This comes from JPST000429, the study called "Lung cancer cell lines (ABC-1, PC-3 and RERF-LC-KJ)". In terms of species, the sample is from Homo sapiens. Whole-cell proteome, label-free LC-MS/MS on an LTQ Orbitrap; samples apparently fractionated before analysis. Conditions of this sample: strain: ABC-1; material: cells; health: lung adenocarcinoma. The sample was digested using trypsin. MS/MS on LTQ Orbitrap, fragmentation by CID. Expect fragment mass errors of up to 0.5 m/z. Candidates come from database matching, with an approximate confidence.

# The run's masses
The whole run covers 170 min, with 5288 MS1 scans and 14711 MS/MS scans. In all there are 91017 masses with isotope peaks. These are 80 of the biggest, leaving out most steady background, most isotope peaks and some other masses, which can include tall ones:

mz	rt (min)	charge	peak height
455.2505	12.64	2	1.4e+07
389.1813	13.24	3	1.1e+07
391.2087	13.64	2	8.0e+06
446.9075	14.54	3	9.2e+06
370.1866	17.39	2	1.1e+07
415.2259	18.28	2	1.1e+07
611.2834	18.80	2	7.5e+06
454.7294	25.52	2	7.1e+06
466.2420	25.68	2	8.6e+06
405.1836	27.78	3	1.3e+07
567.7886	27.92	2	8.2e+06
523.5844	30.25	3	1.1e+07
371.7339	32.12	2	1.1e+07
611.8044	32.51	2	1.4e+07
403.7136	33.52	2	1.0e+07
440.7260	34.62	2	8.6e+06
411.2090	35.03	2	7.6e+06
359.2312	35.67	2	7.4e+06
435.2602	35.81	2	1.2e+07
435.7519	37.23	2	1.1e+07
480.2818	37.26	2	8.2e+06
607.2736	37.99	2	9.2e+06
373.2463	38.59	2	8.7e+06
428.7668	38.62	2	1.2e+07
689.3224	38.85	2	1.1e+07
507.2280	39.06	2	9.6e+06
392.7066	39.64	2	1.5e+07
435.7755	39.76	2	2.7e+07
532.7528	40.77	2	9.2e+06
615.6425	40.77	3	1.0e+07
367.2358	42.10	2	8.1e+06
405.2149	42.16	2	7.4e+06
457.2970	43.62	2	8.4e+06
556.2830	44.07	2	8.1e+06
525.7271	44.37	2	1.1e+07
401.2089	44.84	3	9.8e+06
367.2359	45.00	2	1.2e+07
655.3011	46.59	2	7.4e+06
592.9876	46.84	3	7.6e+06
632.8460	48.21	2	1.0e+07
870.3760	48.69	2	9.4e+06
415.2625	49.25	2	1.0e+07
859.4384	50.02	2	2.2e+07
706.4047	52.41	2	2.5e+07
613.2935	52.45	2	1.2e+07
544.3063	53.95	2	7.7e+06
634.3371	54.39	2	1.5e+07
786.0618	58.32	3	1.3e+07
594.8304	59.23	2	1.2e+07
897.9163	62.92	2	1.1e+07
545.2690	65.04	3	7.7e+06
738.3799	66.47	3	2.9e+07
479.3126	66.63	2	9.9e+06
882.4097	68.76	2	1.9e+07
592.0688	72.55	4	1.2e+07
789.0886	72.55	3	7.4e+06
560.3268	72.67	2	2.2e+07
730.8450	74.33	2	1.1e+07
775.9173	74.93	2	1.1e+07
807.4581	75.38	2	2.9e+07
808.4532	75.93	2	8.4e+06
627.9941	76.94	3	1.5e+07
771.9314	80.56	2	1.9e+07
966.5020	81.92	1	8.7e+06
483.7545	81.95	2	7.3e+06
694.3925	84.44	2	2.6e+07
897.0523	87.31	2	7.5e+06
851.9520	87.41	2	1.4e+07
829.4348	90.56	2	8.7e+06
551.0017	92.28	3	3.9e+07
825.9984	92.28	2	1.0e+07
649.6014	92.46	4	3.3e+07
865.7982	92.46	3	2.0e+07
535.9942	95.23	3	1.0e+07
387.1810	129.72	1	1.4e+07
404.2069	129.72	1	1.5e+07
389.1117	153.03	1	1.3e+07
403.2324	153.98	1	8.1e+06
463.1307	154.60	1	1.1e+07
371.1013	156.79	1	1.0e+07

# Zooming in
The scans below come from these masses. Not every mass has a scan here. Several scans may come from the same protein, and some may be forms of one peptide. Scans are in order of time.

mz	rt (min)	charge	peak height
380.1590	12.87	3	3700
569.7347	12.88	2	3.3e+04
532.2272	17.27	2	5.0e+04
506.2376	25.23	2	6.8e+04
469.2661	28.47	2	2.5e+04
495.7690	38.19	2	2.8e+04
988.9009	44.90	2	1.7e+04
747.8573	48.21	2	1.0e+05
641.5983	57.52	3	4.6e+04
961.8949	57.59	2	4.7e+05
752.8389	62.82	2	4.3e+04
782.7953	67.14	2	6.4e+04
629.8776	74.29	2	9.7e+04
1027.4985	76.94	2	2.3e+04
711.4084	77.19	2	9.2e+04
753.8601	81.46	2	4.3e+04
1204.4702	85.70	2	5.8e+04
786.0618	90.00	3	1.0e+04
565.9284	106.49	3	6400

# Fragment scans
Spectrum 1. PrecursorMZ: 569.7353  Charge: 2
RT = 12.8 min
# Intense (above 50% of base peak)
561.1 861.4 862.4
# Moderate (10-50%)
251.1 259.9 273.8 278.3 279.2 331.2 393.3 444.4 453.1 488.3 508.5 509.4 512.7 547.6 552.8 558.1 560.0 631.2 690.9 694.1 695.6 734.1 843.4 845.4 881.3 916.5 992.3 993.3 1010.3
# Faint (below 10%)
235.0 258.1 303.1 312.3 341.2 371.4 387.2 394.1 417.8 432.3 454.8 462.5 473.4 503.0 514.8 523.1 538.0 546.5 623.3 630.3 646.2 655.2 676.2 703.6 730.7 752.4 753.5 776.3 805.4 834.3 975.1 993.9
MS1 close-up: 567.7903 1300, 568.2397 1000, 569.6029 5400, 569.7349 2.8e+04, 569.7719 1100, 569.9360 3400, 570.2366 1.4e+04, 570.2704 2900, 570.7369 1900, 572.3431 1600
Labelled peaks:
* 278.3 = y_2
* 393.3 = y_3
* 623.3 = y_5
* 312.3 = y_5^2
* 752.4 = y_6
* 881.3 = y_7
* 1010.3 = y_8
* 258.1 = b_2
* 387.2 = b_3
* 631.2 = b_5
* 861.4 = b_7
* 992.3 = b_8
* 843.4 = b_7-H2O
* 561.1 = p-H2O^2
* 394.1 = y_3 iso1
* 862.4 = b_7 iso1
Best match: KEEEDDDMK
Confidence in the match: 0.99
Source protein: Charged multivesicular body protein 4b (CHMP4B, Q9H444)

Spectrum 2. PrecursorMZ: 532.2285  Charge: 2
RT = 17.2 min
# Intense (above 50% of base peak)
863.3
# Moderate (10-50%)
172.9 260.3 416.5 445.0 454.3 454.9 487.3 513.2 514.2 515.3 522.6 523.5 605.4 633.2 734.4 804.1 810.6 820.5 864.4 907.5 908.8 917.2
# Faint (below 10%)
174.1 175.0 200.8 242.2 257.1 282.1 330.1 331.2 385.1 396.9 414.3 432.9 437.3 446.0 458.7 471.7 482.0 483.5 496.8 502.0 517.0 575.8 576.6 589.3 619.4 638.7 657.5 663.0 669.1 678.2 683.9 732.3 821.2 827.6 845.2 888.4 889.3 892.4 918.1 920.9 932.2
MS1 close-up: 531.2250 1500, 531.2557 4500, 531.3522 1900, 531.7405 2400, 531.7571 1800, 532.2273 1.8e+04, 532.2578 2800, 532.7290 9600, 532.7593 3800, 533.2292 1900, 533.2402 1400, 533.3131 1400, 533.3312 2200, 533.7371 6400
Labelled peaks:
* 260.3 = y_2
* 605.4 = y_5
* 734.4 = y_6
* 863.3 = y_7
* 200.8 = b_2
* 330.1 = b_3
* 804.1 = b_7
* 917.2 = b_8
* 172.9 = a_2
* 864.4 = y_7 iso1
* 918.1 = b_8 iso1
Best match: AEEEDDDIK
Confidence in the match: 0.98
Source protein: Charged multivesicular body protein 4c (CHMP4C, Q96CF2) (or a close relative)

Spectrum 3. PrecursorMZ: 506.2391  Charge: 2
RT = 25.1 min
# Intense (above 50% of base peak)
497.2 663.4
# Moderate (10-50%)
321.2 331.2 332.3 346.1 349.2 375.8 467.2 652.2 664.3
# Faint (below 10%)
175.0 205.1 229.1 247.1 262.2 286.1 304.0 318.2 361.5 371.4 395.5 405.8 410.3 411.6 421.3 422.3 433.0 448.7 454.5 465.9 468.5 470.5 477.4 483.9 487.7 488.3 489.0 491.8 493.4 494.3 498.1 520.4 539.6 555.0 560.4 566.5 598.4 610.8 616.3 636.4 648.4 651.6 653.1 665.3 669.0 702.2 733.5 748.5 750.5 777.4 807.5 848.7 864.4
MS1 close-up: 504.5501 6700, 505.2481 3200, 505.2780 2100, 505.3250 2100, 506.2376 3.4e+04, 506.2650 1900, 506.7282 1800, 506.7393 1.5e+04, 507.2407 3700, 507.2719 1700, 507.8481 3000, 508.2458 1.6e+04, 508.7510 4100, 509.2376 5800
Labelled peaks:
* 493.4 = y_5
* 663.4 = y_7
* 375.8 = y_8^2
* 321.2 = a_4
* 331.2 = b_4-H2O or y_3-H2O
* 349.2 = b_4 or y_3
* 497.2 = p-H2O^2
* 664.3 = y_7 iso1
Best match: SSSSLGSGSSR
Confidence in the match: 0.80
Source protein: Lysine-specific demethylase 4A (KDM4A, O75164), if the peptide is right

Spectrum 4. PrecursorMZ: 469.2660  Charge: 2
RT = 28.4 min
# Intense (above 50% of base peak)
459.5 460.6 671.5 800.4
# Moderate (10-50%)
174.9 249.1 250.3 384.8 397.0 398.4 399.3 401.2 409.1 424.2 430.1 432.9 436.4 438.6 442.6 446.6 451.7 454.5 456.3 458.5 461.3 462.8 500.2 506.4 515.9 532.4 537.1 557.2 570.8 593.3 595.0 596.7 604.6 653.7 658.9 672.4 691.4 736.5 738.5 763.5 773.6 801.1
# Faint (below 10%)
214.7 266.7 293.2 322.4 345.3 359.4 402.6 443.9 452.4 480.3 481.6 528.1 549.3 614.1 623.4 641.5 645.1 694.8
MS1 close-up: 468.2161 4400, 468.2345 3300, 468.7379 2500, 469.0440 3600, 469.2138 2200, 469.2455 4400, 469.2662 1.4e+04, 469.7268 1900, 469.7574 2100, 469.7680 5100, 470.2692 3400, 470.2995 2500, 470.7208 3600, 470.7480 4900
Labelled peaks:
* 345.3 = y_3
* 458.5 = y_4
* 557.2 = y_5
* 671.5 = y_6
* 800.4 = y_7
* 480.3 = b_4
* 593.3 = b_5
* 763.5 = b_7
* 249.1 = b_2-H2O
* 672.4 = y_6 iso1
Best match: HENVIGIR
Confidence in the match: 0.98
Source protein: Mitogen-activated protein kinase 3 (MAPK3, P27361)

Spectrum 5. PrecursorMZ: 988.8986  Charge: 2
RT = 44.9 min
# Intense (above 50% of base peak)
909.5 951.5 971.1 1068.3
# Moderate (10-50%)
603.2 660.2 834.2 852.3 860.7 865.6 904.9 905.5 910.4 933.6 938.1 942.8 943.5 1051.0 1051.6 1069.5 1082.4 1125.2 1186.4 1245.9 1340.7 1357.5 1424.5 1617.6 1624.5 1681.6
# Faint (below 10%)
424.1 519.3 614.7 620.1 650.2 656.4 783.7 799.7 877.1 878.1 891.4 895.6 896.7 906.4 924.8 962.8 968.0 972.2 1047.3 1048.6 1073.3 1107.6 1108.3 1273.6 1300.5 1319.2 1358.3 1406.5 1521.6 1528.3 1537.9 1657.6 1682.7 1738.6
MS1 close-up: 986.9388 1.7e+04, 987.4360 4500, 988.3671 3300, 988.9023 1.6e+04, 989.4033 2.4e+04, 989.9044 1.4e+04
Labelled peaks:
* 852.3 = y_11
* 909.5 = y_12
* 1186.4 = y_14
* 1300.5 = y_16
* 1357.5 = y_17
* 1617.6 = y_19
* 620.1 = b_6
* 1068.3 = b_11
* 1125.2 = b_12
* 1624.5 = b_19
* 1681.6 = b_20
* 1738.6 = b_21
* 834.2 = y_11-H2O
* 891.4 = y_12-H2O
* 1657.6 = y_20-NH3
* 603.2 = b_6-NH3
* 660.2 = b_7-NH3
* 1108.3 = b_12-NH3
* 1406.5 = b_16-NH3
* 877.1 = a_10
* 910.4 = y_12 iso1
* 1069.5 = b_11 iso1
* 1358.3 = y_17 iso1
* 1682.7 = b_20 iso1
Best match: NMGGPYGGGNYGPGGSGGSGGYG
Confidence in the match: 0.99
Source protein: Heterogeneous nuclear ribonucleoproteins A2/B1 (HNRNPA2B1, P22626)

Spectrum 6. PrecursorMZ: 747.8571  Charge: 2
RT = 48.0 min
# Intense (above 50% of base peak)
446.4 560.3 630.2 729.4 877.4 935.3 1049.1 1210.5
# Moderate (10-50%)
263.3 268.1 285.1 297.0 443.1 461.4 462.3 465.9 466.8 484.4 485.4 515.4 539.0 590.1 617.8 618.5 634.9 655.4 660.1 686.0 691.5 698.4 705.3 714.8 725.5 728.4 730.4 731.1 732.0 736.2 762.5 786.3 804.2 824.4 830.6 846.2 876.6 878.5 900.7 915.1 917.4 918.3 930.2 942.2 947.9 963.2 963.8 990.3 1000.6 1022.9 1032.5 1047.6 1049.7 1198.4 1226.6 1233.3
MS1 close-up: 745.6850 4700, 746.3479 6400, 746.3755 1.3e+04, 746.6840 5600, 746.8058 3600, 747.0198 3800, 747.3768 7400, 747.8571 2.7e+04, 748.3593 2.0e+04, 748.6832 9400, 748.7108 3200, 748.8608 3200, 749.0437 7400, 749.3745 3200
Labelled peaks:
* 446.4 = y_4
* 560.3 = y_5
* 762.5 = y_7
* 877.4 = y_8
* 990.3 = y_9
* 1047.6 = y_10
* 1210.5 = y_11
* 655.4 = y_12^2
* 285.1 = b_3
* 618.5 = b_6
* 804.2 = b_8
* 935.3 = b_9
* 1233.3 = b_12
* 268.1 = b_3-NH3
* 786.3 = b_8-H2O
* 917.4 = b_9-H2O
* 1032.5 = b_10-NH3
* 878.5 = y_8 iso1
Best match: NAVYGIDAMNPSSR
Confidence in the match: 0.99
Source protein: Eukaryotic translation initiation factor 3 subunit J (EIF3J, O75822)

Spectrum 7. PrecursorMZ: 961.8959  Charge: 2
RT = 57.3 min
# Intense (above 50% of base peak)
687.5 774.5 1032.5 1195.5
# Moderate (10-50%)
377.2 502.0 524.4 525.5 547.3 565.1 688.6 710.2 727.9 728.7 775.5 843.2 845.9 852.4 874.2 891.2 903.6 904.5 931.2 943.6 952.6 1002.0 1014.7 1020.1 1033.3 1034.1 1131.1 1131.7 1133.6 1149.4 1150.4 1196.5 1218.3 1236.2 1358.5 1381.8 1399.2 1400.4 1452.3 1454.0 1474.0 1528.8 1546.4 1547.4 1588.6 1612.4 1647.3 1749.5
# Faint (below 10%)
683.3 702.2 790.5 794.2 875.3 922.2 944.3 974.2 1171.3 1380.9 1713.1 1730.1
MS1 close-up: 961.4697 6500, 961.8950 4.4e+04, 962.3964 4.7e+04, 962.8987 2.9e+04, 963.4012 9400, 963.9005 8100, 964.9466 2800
Labelled peaks:
* 377.2 = y_3
* 524.4 = y_4
* 687.5 = y_5
* 774.5 = y_6
* 903.6 = y_7
* 1032.5 = y_8
* 1195.5 = y_9
* 1358.5 = y_10
* 1588.6 = y_12
* 565.1 = b_5
* 891.2 = b_7
* 1020.1 = b_8
* 1149.4 = b_9
* 1236.2 = b_10
* 1546.4 = b_12
* 547.3 = b_5-H2O
* 710.2 = b_6-H2O
* 874.2 = b_7-NH3
* 1218.3 = b_10-H2O
* 952.6 = p-H2O^2
* 525.5 = y_4 iso1
* 688.6 = y_5 iso1
* 775.5 = y_6 iso1
* 875.3 = b_7-NH3 iso1
* 904.5 = y_7 iso1
* 1033.3 = y_8 iso1
* 1150.4 = b_9 iso1
* 1196.5 = y_9 iso1
* 1547.4 = b_12 iso1
Best match: GYNDDYYEESYFTTR
Confidence in the match: 0.99
Source protein: Emerin (EMD, P50402)

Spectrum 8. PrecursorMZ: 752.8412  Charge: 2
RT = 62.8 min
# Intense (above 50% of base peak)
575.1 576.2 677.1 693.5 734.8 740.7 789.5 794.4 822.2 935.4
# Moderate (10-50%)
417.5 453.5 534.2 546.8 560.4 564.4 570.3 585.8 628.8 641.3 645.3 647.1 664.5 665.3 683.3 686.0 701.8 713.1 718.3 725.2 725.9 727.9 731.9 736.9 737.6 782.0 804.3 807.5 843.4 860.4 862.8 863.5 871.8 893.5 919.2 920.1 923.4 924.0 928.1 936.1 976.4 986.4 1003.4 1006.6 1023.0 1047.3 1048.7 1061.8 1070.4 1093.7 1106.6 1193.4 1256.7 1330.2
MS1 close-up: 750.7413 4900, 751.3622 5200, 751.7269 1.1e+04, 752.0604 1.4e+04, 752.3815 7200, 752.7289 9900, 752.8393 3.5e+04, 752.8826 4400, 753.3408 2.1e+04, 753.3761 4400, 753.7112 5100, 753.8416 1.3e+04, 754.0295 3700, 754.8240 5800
Labelled peaks:
* 564.4 = y_4
* 822.2 = y_6
* 935.4 = y_7
* 1006.6 = y_8
* 1256.7 = y_10
* 628.8 = y_10^2
* 570.3 = b_5
* 683.3 = b_6
* 1070.4 = b_9
Best match: FTYSALEEEMER
Confidence in the match: 0.99
Source protein: Heme oxygenase 2 (HMOX2, P30519)

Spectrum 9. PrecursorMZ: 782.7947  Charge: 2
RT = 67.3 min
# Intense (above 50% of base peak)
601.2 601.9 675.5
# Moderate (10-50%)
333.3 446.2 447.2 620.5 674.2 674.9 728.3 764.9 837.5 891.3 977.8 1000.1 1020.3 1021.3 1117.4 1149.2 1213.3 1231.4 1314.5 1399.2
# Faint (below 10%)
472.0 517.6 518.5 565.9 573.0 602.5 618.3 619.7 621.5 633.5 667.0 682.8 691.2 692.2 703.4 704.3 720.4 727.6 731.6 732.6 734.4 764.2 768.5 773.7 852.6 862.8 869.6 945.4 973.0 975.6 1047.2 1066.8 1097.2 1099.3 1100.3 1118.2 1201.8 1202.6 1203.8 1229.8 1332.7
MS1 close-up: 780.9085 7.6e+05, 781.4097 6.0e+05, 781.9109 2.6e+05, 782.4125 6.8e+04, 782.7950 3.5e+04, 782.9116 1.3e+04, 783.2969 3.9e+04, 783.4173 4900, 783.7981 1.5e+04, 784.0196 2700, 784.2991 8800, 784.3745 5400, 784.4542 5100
Relative to scan 7, the neutral mass is about 358.20 Da lighter. Recurring here: scan 7's b_7, b_8 and b_9. Moved by the same mass: that scan's y_8 to 674.2 (y_5 here), y_9 to 837.5 (y_6 here), y_10 to 1000.1 (y_7 here).
Labelled peaks:
* 674.2 = y_5
* 837.5 = y_6
* 1000.1 = y_7
* 728.3 = b_6
* 891.3 = b_7
* 1020.3 = b_8
* 1149.2 = b_9
* 1021.3 = b_8 iso1
Best match: GYNDDYYEESYF
Confidence in the match: 0.90
Source protein: Emerin (EMD, P50402)

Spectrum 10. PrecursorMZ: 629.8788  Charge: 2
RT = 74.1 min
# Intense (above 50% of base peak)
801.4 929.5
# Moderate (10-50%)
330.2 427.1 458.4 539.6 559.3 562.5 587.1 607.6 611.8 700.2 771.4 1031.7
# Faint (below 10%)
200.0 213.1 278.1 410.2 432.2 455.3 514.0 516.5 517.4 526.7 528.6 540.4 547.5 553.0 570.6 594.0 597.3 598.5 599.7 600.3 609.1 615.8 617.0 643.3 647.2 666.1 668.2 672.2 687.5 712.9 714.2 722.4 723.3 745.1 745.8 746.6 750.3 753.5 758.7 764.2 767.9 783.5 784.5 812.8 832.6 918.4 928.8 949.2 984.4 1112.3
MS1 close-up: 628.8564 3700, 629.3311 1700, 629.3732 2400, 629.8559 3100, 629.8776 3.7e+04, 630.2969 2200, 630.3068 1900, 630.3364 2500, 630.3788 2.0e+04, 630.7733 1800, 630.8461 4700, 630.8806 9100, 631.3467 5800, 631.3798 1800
Labelled peaks:
* 330.2 = y_3
* 458.4 = y_4
* 559.3 = y_5
* 771.4 = y_7
* 918.4 = y_8
* 1031.7 = y_9
* 516.5 = y_9^2
* 587.1 = b_5
* 700.2 = b_6
* 801.4 = b_7
* 929.5 = b_8
* 753.5 = y_7-H2O
* 783.5 = b_7-H2O
* 784.5 = b_7-NH3
* 200.0 = a_2
Best match: NILFVITKPDV
Confidence in the match: 0.99
Source protein: Nascent polypeptide-associated complex subunit alpha (NACA, Q13765) (or a close relative)

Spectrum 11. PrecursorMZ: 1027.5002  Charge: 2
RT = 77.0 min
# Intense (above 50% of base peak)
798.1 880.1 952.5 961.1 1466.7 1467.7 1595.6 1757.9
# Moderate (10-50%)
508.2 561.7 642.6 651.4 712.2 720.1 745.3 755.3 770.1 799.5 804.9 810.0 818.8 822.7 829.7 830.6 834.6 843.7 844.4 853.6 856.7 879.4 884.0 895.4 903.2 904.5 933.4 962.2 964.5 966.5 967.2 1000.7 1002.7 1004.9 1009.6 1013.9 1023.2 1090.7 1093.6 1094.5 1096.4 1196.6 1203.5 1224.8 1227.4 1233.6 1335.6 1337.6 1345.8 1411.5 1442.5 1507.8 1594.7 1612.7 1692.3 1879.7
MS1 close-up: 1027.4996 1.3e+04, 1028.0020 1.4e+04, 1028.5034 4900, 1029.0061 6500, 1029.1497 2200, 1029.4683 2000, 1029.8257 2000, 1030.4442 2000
Labelled peaks:
* 1227.4 = y_9
* 1411.5 = y_11
* 964.5 = b_9
* 1337.6 = b_12
* 1466.7 = b_13
* 1594.7 = b_14
* 798.1 = b_14^2
* 1757.9 = b_15
* 879.4 = b_15^2
* 961.1 = b_16^2
* 1467.7 = b_13 iso1
Best match: ITVEEALAHPYLEQYYD
Confidence in the match: 0.99
Source protein: Mitogen-activated protein kinase 3 (MAPK3, P27361)

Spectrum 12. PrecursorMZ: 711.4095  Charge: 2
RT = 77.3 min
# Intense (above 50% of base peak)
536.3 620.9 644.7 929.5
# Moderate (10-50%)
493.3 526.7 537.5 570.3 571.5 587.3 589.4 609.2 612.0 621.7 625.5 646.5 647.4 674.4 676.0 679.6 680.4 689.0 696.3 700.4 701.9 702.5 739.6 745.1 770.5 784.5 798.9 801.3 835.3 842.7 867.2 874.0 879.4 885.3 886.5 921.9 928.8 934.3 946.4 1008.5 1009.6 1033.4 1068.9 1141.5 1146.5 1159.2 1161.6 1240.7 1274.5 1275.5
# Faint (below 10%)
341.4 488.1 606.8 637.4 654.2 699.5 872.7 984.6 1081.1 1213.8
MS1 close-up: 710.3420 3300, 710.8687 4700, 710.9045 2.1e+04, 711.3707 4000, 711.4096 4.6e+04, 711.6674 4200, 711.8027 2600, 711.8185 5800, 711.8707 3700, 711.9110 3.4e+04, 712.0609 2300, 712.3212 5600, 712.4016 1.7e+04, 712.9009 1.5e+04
Against scan 10, this peptide measures about 163.06 Da heavier. Shared peaks include scan 10's b_5, b_6, b_7 and b_8. Moved by the same mass: scan 10's y_3 to 493.3 (y_4 here), y_7 to 934.3 (y_8 here).
Labelled peaks:
* 493.3 = y_4
* 835.3 = y_7
* 934.3 = y_8
* 488.1 = b_4
* 587.3 = b_5
* 700.4 = b_6
* 801.3 = b_7
* 929.5 = b_8
* 1141.5 = b_10
* 1240.7 = b_11
* 570.3 = b_5-NH3
* 784.5 = b_7-NH3
* 1008.5 = b_9-H2O
* 701.9 = p-H2O^2
Best match: NILFVITKPDVY
Confidence in the match: 0.99
Source protein: Nascent polypeptide-associated complex subunit alpha (NACA, Q13765) (or a close relative)

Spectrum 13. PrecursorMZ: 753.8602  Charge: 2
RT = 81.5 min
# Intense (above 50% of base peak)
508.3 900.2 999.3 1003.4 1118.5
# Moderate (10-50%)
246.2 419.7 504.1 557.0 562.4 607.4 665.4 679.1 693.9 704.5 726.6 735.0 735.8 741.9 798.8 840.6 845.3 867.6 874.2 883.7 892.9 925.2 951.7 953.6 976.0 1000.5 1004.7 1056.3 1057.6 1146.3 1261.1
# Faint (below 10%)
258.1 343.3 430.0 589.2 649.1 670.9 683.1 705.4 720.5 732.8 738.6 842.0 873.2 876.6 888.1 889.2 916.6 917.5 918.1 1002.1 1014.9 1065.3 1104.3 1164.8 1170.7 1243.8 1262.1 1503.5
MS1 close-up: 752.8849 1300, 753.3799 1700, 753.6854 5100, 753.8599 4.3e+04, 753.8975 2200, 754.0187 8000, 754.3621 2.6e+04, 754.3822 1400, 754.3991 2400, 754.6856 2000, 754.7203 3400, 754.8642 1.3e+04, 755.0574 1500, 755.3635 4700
Labelled peaks:
* 246.2 = y_2
* 508.3 = y_4
* 607.4 = y_5
* 720.5 = y_6
* 1003.4 = y_8
* 1118.5 = y_9
* 258.1 = b_3
* 504.1 = b_5
* 900.2 = b_8
* 999.3 = b_9
* 1146.3 = b_10
* 589.2 = y_5-H2O
* 1000.5 = b_9 iso1
Best match: AADMDPWLVFDAR
Confidence in the match: 0.99
Source protein: UPF0696 protein C11orf68 (C11orf68, Q9H3H3)

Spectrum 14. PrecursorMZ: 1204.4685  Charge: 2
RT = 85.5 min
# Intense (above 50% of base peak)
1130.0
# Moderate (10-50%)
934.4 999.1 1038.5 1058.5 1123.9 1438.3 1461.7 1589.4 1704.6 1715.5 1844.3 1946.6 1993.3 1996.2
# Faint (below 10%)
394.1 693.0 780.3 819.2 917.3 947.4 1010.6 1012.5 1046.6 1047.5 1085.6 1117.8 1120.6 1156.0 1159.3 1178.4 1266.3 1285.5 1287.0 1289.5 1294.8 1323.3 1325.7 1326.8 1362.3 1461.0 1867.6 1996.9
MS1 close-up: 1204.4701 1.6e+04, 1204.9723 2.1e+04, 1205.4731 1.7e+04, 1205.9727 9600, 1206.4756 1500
Labelled peaks:
* 819.2 = y_6
* 1266.3 = y_10
* 1323.3 = y_11
* 1438.3 = y_12
* 1715.5 = y_15
* 1993.3 = y_17
* 693.0 = b_6
* 1362.3 = b_13
* 1461.7 = b_14
* 1589.4 = b_15
* 1704.6 = b_16
* 1867.6 = b_17
* 394.1 = y_3-H2O
Best match: DDLADYGGYDGGYVQDYEDFM
Confidence in the match: 0.99
Source protein: Eukaryotic translation initiation factor 3 subunit J (EIF3J, O75822)

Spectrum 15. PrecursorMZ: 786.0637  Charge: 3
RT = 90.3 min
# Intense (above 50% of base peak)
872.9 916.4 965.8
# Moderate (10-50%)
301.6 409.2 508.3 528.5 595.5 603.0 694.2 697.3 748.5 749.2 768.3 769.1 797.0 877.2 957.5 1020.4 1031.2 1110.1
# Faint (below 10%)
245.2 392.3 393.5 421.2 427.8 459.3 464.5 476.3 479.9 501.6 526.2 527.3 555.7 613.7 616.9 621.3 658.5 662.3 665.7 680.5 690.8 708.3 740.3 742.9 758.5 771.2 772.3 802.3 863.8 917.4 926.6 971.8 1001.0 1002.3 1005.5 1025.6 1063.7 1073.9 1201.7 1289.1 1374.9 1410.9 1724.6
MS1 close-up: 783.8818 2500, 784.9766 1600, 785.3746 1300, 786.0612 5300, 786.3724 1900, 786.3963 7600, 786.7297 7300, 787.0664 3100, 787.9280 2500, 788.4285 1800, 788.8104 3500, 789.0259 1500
Labelled peaks:
* 658.5 = y_6
* 877.2 = y_16^2
* 1020.4 = y_19^2
* 527.3 = y_5-H2O
* 916.4 = b_9-NH3
* 917.4 = b_9-NH3 iso1
Best match: IDSTVSQDSAWYTATAINKAGR with an M+1 precursor
Confidence in the match: 0.35
Source protein: Titin (TTN, Q8WZ42), if the peptide is right

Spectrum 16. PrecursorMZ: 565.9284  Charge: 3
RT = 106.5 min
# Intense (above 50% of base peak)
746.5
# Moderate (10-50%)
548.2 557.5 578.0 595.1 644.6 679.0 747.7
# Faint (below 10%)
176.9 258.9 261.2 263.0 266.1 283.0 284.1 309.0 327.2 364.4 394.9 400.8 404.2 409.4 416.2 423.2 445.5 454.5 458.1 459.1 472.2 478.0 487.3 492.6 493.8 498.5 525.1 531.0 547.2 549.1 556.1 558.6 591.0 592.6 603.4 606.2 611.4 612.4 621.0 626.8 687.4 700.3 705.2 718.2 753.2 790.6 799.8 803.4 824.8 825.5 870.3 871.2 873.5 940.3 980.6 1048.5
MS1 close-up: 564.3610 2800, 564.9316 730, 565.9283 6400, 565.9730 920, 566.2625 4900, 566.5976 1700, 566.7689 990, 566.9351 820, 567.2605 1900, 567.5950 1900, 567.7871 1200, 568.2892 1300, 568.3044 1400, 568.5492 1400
Labelled peaks:
* 700.3 = y_6
* 472.2 = b_5
* 746.5 = b_13^2
Best match: DVDAAYM(+15.99)GRMDLHGK with an M+1 precursor
Confidence in the match: 0.60
Source protein: Keratin, type II cytoskeletal 79 (KRT79, Q5XKE5) (or a close relative), a common contaminant, if the peptide is right

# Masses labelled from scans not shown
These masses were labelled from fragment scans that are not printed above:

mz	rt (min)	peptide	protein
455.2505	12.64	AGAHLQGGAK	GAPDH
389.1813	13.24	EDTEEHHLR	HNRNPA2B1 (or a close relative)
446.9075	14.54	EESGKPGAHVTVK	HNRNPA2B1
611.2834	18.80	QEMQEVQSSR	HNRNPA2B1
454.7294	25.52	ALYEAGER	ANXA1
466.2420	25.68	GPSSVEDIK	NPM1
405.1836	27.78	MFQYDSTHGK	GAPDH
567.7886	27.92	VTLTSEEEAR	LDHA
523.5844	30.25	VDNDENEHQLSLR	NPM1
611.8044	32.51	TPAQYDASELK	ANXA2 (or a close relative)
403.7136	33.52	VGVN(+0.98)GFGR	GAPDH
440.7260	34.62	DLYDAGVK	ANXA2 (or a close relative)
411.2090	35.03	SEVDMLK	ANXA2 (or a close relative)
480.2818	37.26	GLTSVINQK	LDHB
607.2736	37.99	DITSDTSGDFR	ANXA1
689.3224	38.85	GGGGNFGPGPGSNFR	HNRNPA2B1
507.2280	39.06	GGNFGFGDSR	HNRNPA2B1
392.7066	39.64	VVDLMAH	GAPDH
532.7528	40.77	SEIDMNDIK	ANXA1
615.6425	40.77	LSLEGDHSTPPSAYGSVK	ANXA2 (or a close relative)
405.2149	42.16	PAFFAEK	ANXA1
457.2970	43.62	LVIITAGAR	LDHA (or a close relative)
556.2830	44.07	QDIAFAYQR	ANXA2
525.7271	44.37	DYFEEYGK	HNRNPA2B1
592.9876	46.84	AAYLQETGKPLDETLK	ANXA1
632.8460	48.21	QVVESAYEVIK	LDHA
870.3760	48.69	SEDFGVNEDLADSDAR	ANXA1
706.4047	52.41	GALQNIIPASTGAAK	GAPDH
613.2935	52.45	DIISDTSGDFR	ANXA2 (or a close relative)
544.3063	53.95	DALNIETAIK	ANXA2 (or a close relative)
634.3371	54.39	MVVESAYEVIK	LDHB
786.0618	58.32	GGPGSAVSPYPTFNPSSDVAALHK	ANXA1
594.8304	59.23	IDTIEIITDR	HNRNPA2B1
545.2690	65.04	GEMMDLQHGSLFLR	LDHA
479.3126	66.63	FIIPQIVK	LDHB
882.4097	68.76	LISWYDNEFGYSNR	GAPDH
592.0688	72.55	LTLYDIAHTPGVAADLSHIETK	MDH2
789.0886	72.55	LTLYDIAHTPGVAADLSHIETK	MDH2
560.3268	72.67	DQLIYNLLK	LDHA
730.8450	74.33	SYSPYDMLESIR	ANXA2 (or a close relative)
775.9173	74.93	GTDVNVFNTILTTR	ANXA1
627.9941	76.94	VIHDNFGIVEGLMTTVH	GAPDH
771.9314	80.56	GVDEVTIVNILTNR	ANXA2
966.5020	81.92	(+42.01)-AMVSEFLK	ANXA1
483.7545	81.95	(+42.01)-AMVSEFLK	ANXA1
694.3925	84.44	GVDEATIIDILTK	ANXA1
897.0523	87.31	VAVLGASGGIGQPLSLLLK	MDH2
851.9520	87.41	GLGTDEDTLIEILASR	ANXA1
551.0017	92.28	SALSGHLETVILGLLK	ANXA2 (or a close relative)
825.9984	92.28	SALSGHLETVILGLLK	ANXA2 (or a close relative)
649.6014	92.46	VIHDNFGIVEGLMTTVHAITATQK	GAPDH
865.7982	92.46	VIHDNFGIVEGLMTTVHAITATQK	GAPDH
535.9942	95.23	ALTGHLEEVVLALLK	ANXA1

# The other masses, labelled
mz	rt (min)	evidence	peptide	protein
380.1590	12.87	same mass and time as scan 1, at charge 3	KEEEDDDMK	CHMP4B
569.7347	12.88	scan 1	KEEEDDDMK	CHMP4B
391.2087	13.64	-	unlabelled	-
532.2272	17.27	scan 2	AEEEDDDIK	CHMP4C (or a close relative)
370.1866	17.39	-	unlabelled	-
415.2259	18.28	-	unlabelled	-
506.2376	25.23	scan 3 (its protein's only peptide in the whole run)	SSSSLGSGSSR (uncertain)	KDM4A, if the peptide is right (rests on one peptide)
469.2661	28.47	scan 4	HENVIGIR	MAPK3
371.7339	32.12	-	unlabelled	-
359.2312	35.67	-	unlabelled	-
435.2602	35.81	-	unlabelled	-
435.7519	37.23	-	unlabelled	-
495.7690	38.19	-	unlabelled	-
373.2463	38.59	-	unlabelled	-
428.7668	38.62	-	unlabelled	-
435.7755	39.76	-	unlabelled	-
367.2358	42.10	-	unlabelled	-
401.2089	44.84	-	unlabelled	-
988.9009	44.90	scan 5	NMGGPYGGGNYGPGGSGGSGGYG	HNRNPA2B1
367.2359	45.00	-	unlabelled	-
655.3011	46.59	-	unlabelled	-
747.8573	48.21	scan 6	NAVYGIDAMNPSSR	EIF3J
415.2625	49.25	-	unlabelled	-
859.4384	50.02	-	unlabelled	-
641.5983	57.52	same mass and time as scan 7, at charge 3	GYNDDYYEESYFTTR	EMD
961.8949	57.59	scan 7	GYNDDYYEESYFTTR	EMD
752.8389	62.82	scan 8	FTYSALEEEMER	HMOX2
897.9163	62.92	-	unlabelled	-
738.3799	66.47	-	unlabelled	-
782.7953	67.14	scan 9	GYNDDYYEESYF	EMD
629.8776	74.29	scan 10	NILFVITKPDV	NACA (or a close relative)
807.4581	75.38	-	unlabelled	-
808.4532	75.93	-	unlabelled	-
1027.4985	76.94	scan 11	ITVEEALAHPYLEQYYD	MAPK3
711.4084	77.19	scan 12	NILFVITKPDVY	NACA (or a close relative)
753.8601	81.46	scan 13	AADMDPWLVFDAR	C11orf68
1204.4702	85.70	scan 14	DDLADYGGYDGGYVQDYEDFM	EIF3J
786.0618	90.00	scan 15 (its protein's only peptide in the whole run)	IDSTVSQDSAWYTATAINKAGR with an M+1 precursor (only a guess)	TTN, if the peptide is right (rests on one peptide)
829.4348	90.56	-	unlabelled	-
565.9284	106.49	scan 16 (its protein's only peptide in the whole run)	DVDAAYM(+15.99)GRMDLHGK with an M+1 precursor (uncertain)	KRT79 (or a close relative), a contaminant, if the peptide is right (rests on one peptide)
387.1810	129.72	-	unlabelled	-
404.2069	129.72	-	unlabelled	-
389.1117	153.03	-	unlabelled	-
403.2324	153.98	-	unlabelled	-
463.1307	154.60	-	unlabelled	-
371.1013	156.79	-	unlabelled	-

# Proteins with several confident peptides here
- Scans 4 and 11: 2 peptides of Mitogen-activated protein kinase 3 (MAPK3, P27361). These scans cover residues 97-104 and 319-335 of its 379 residues.
- Scans 6 and 14: 2 peptides of Eukaryotic translation initiation factor 3 subunit J (EIF3J, O75822). These scans cover residues 140-153 and 238-258 of its 258 residues.
- Scans 7 and 9: 2 peptides of Emerin (EMD, P50402). These scans cover residues 89-103 of its 254 residues.
- Scans 10 and 12: 2 peptides of Nascent polypeptide-associated complex subunit alpha (NACA, Q13765). These scans cover residues 101-112 of its 215 residues. Each could also come from a close relative.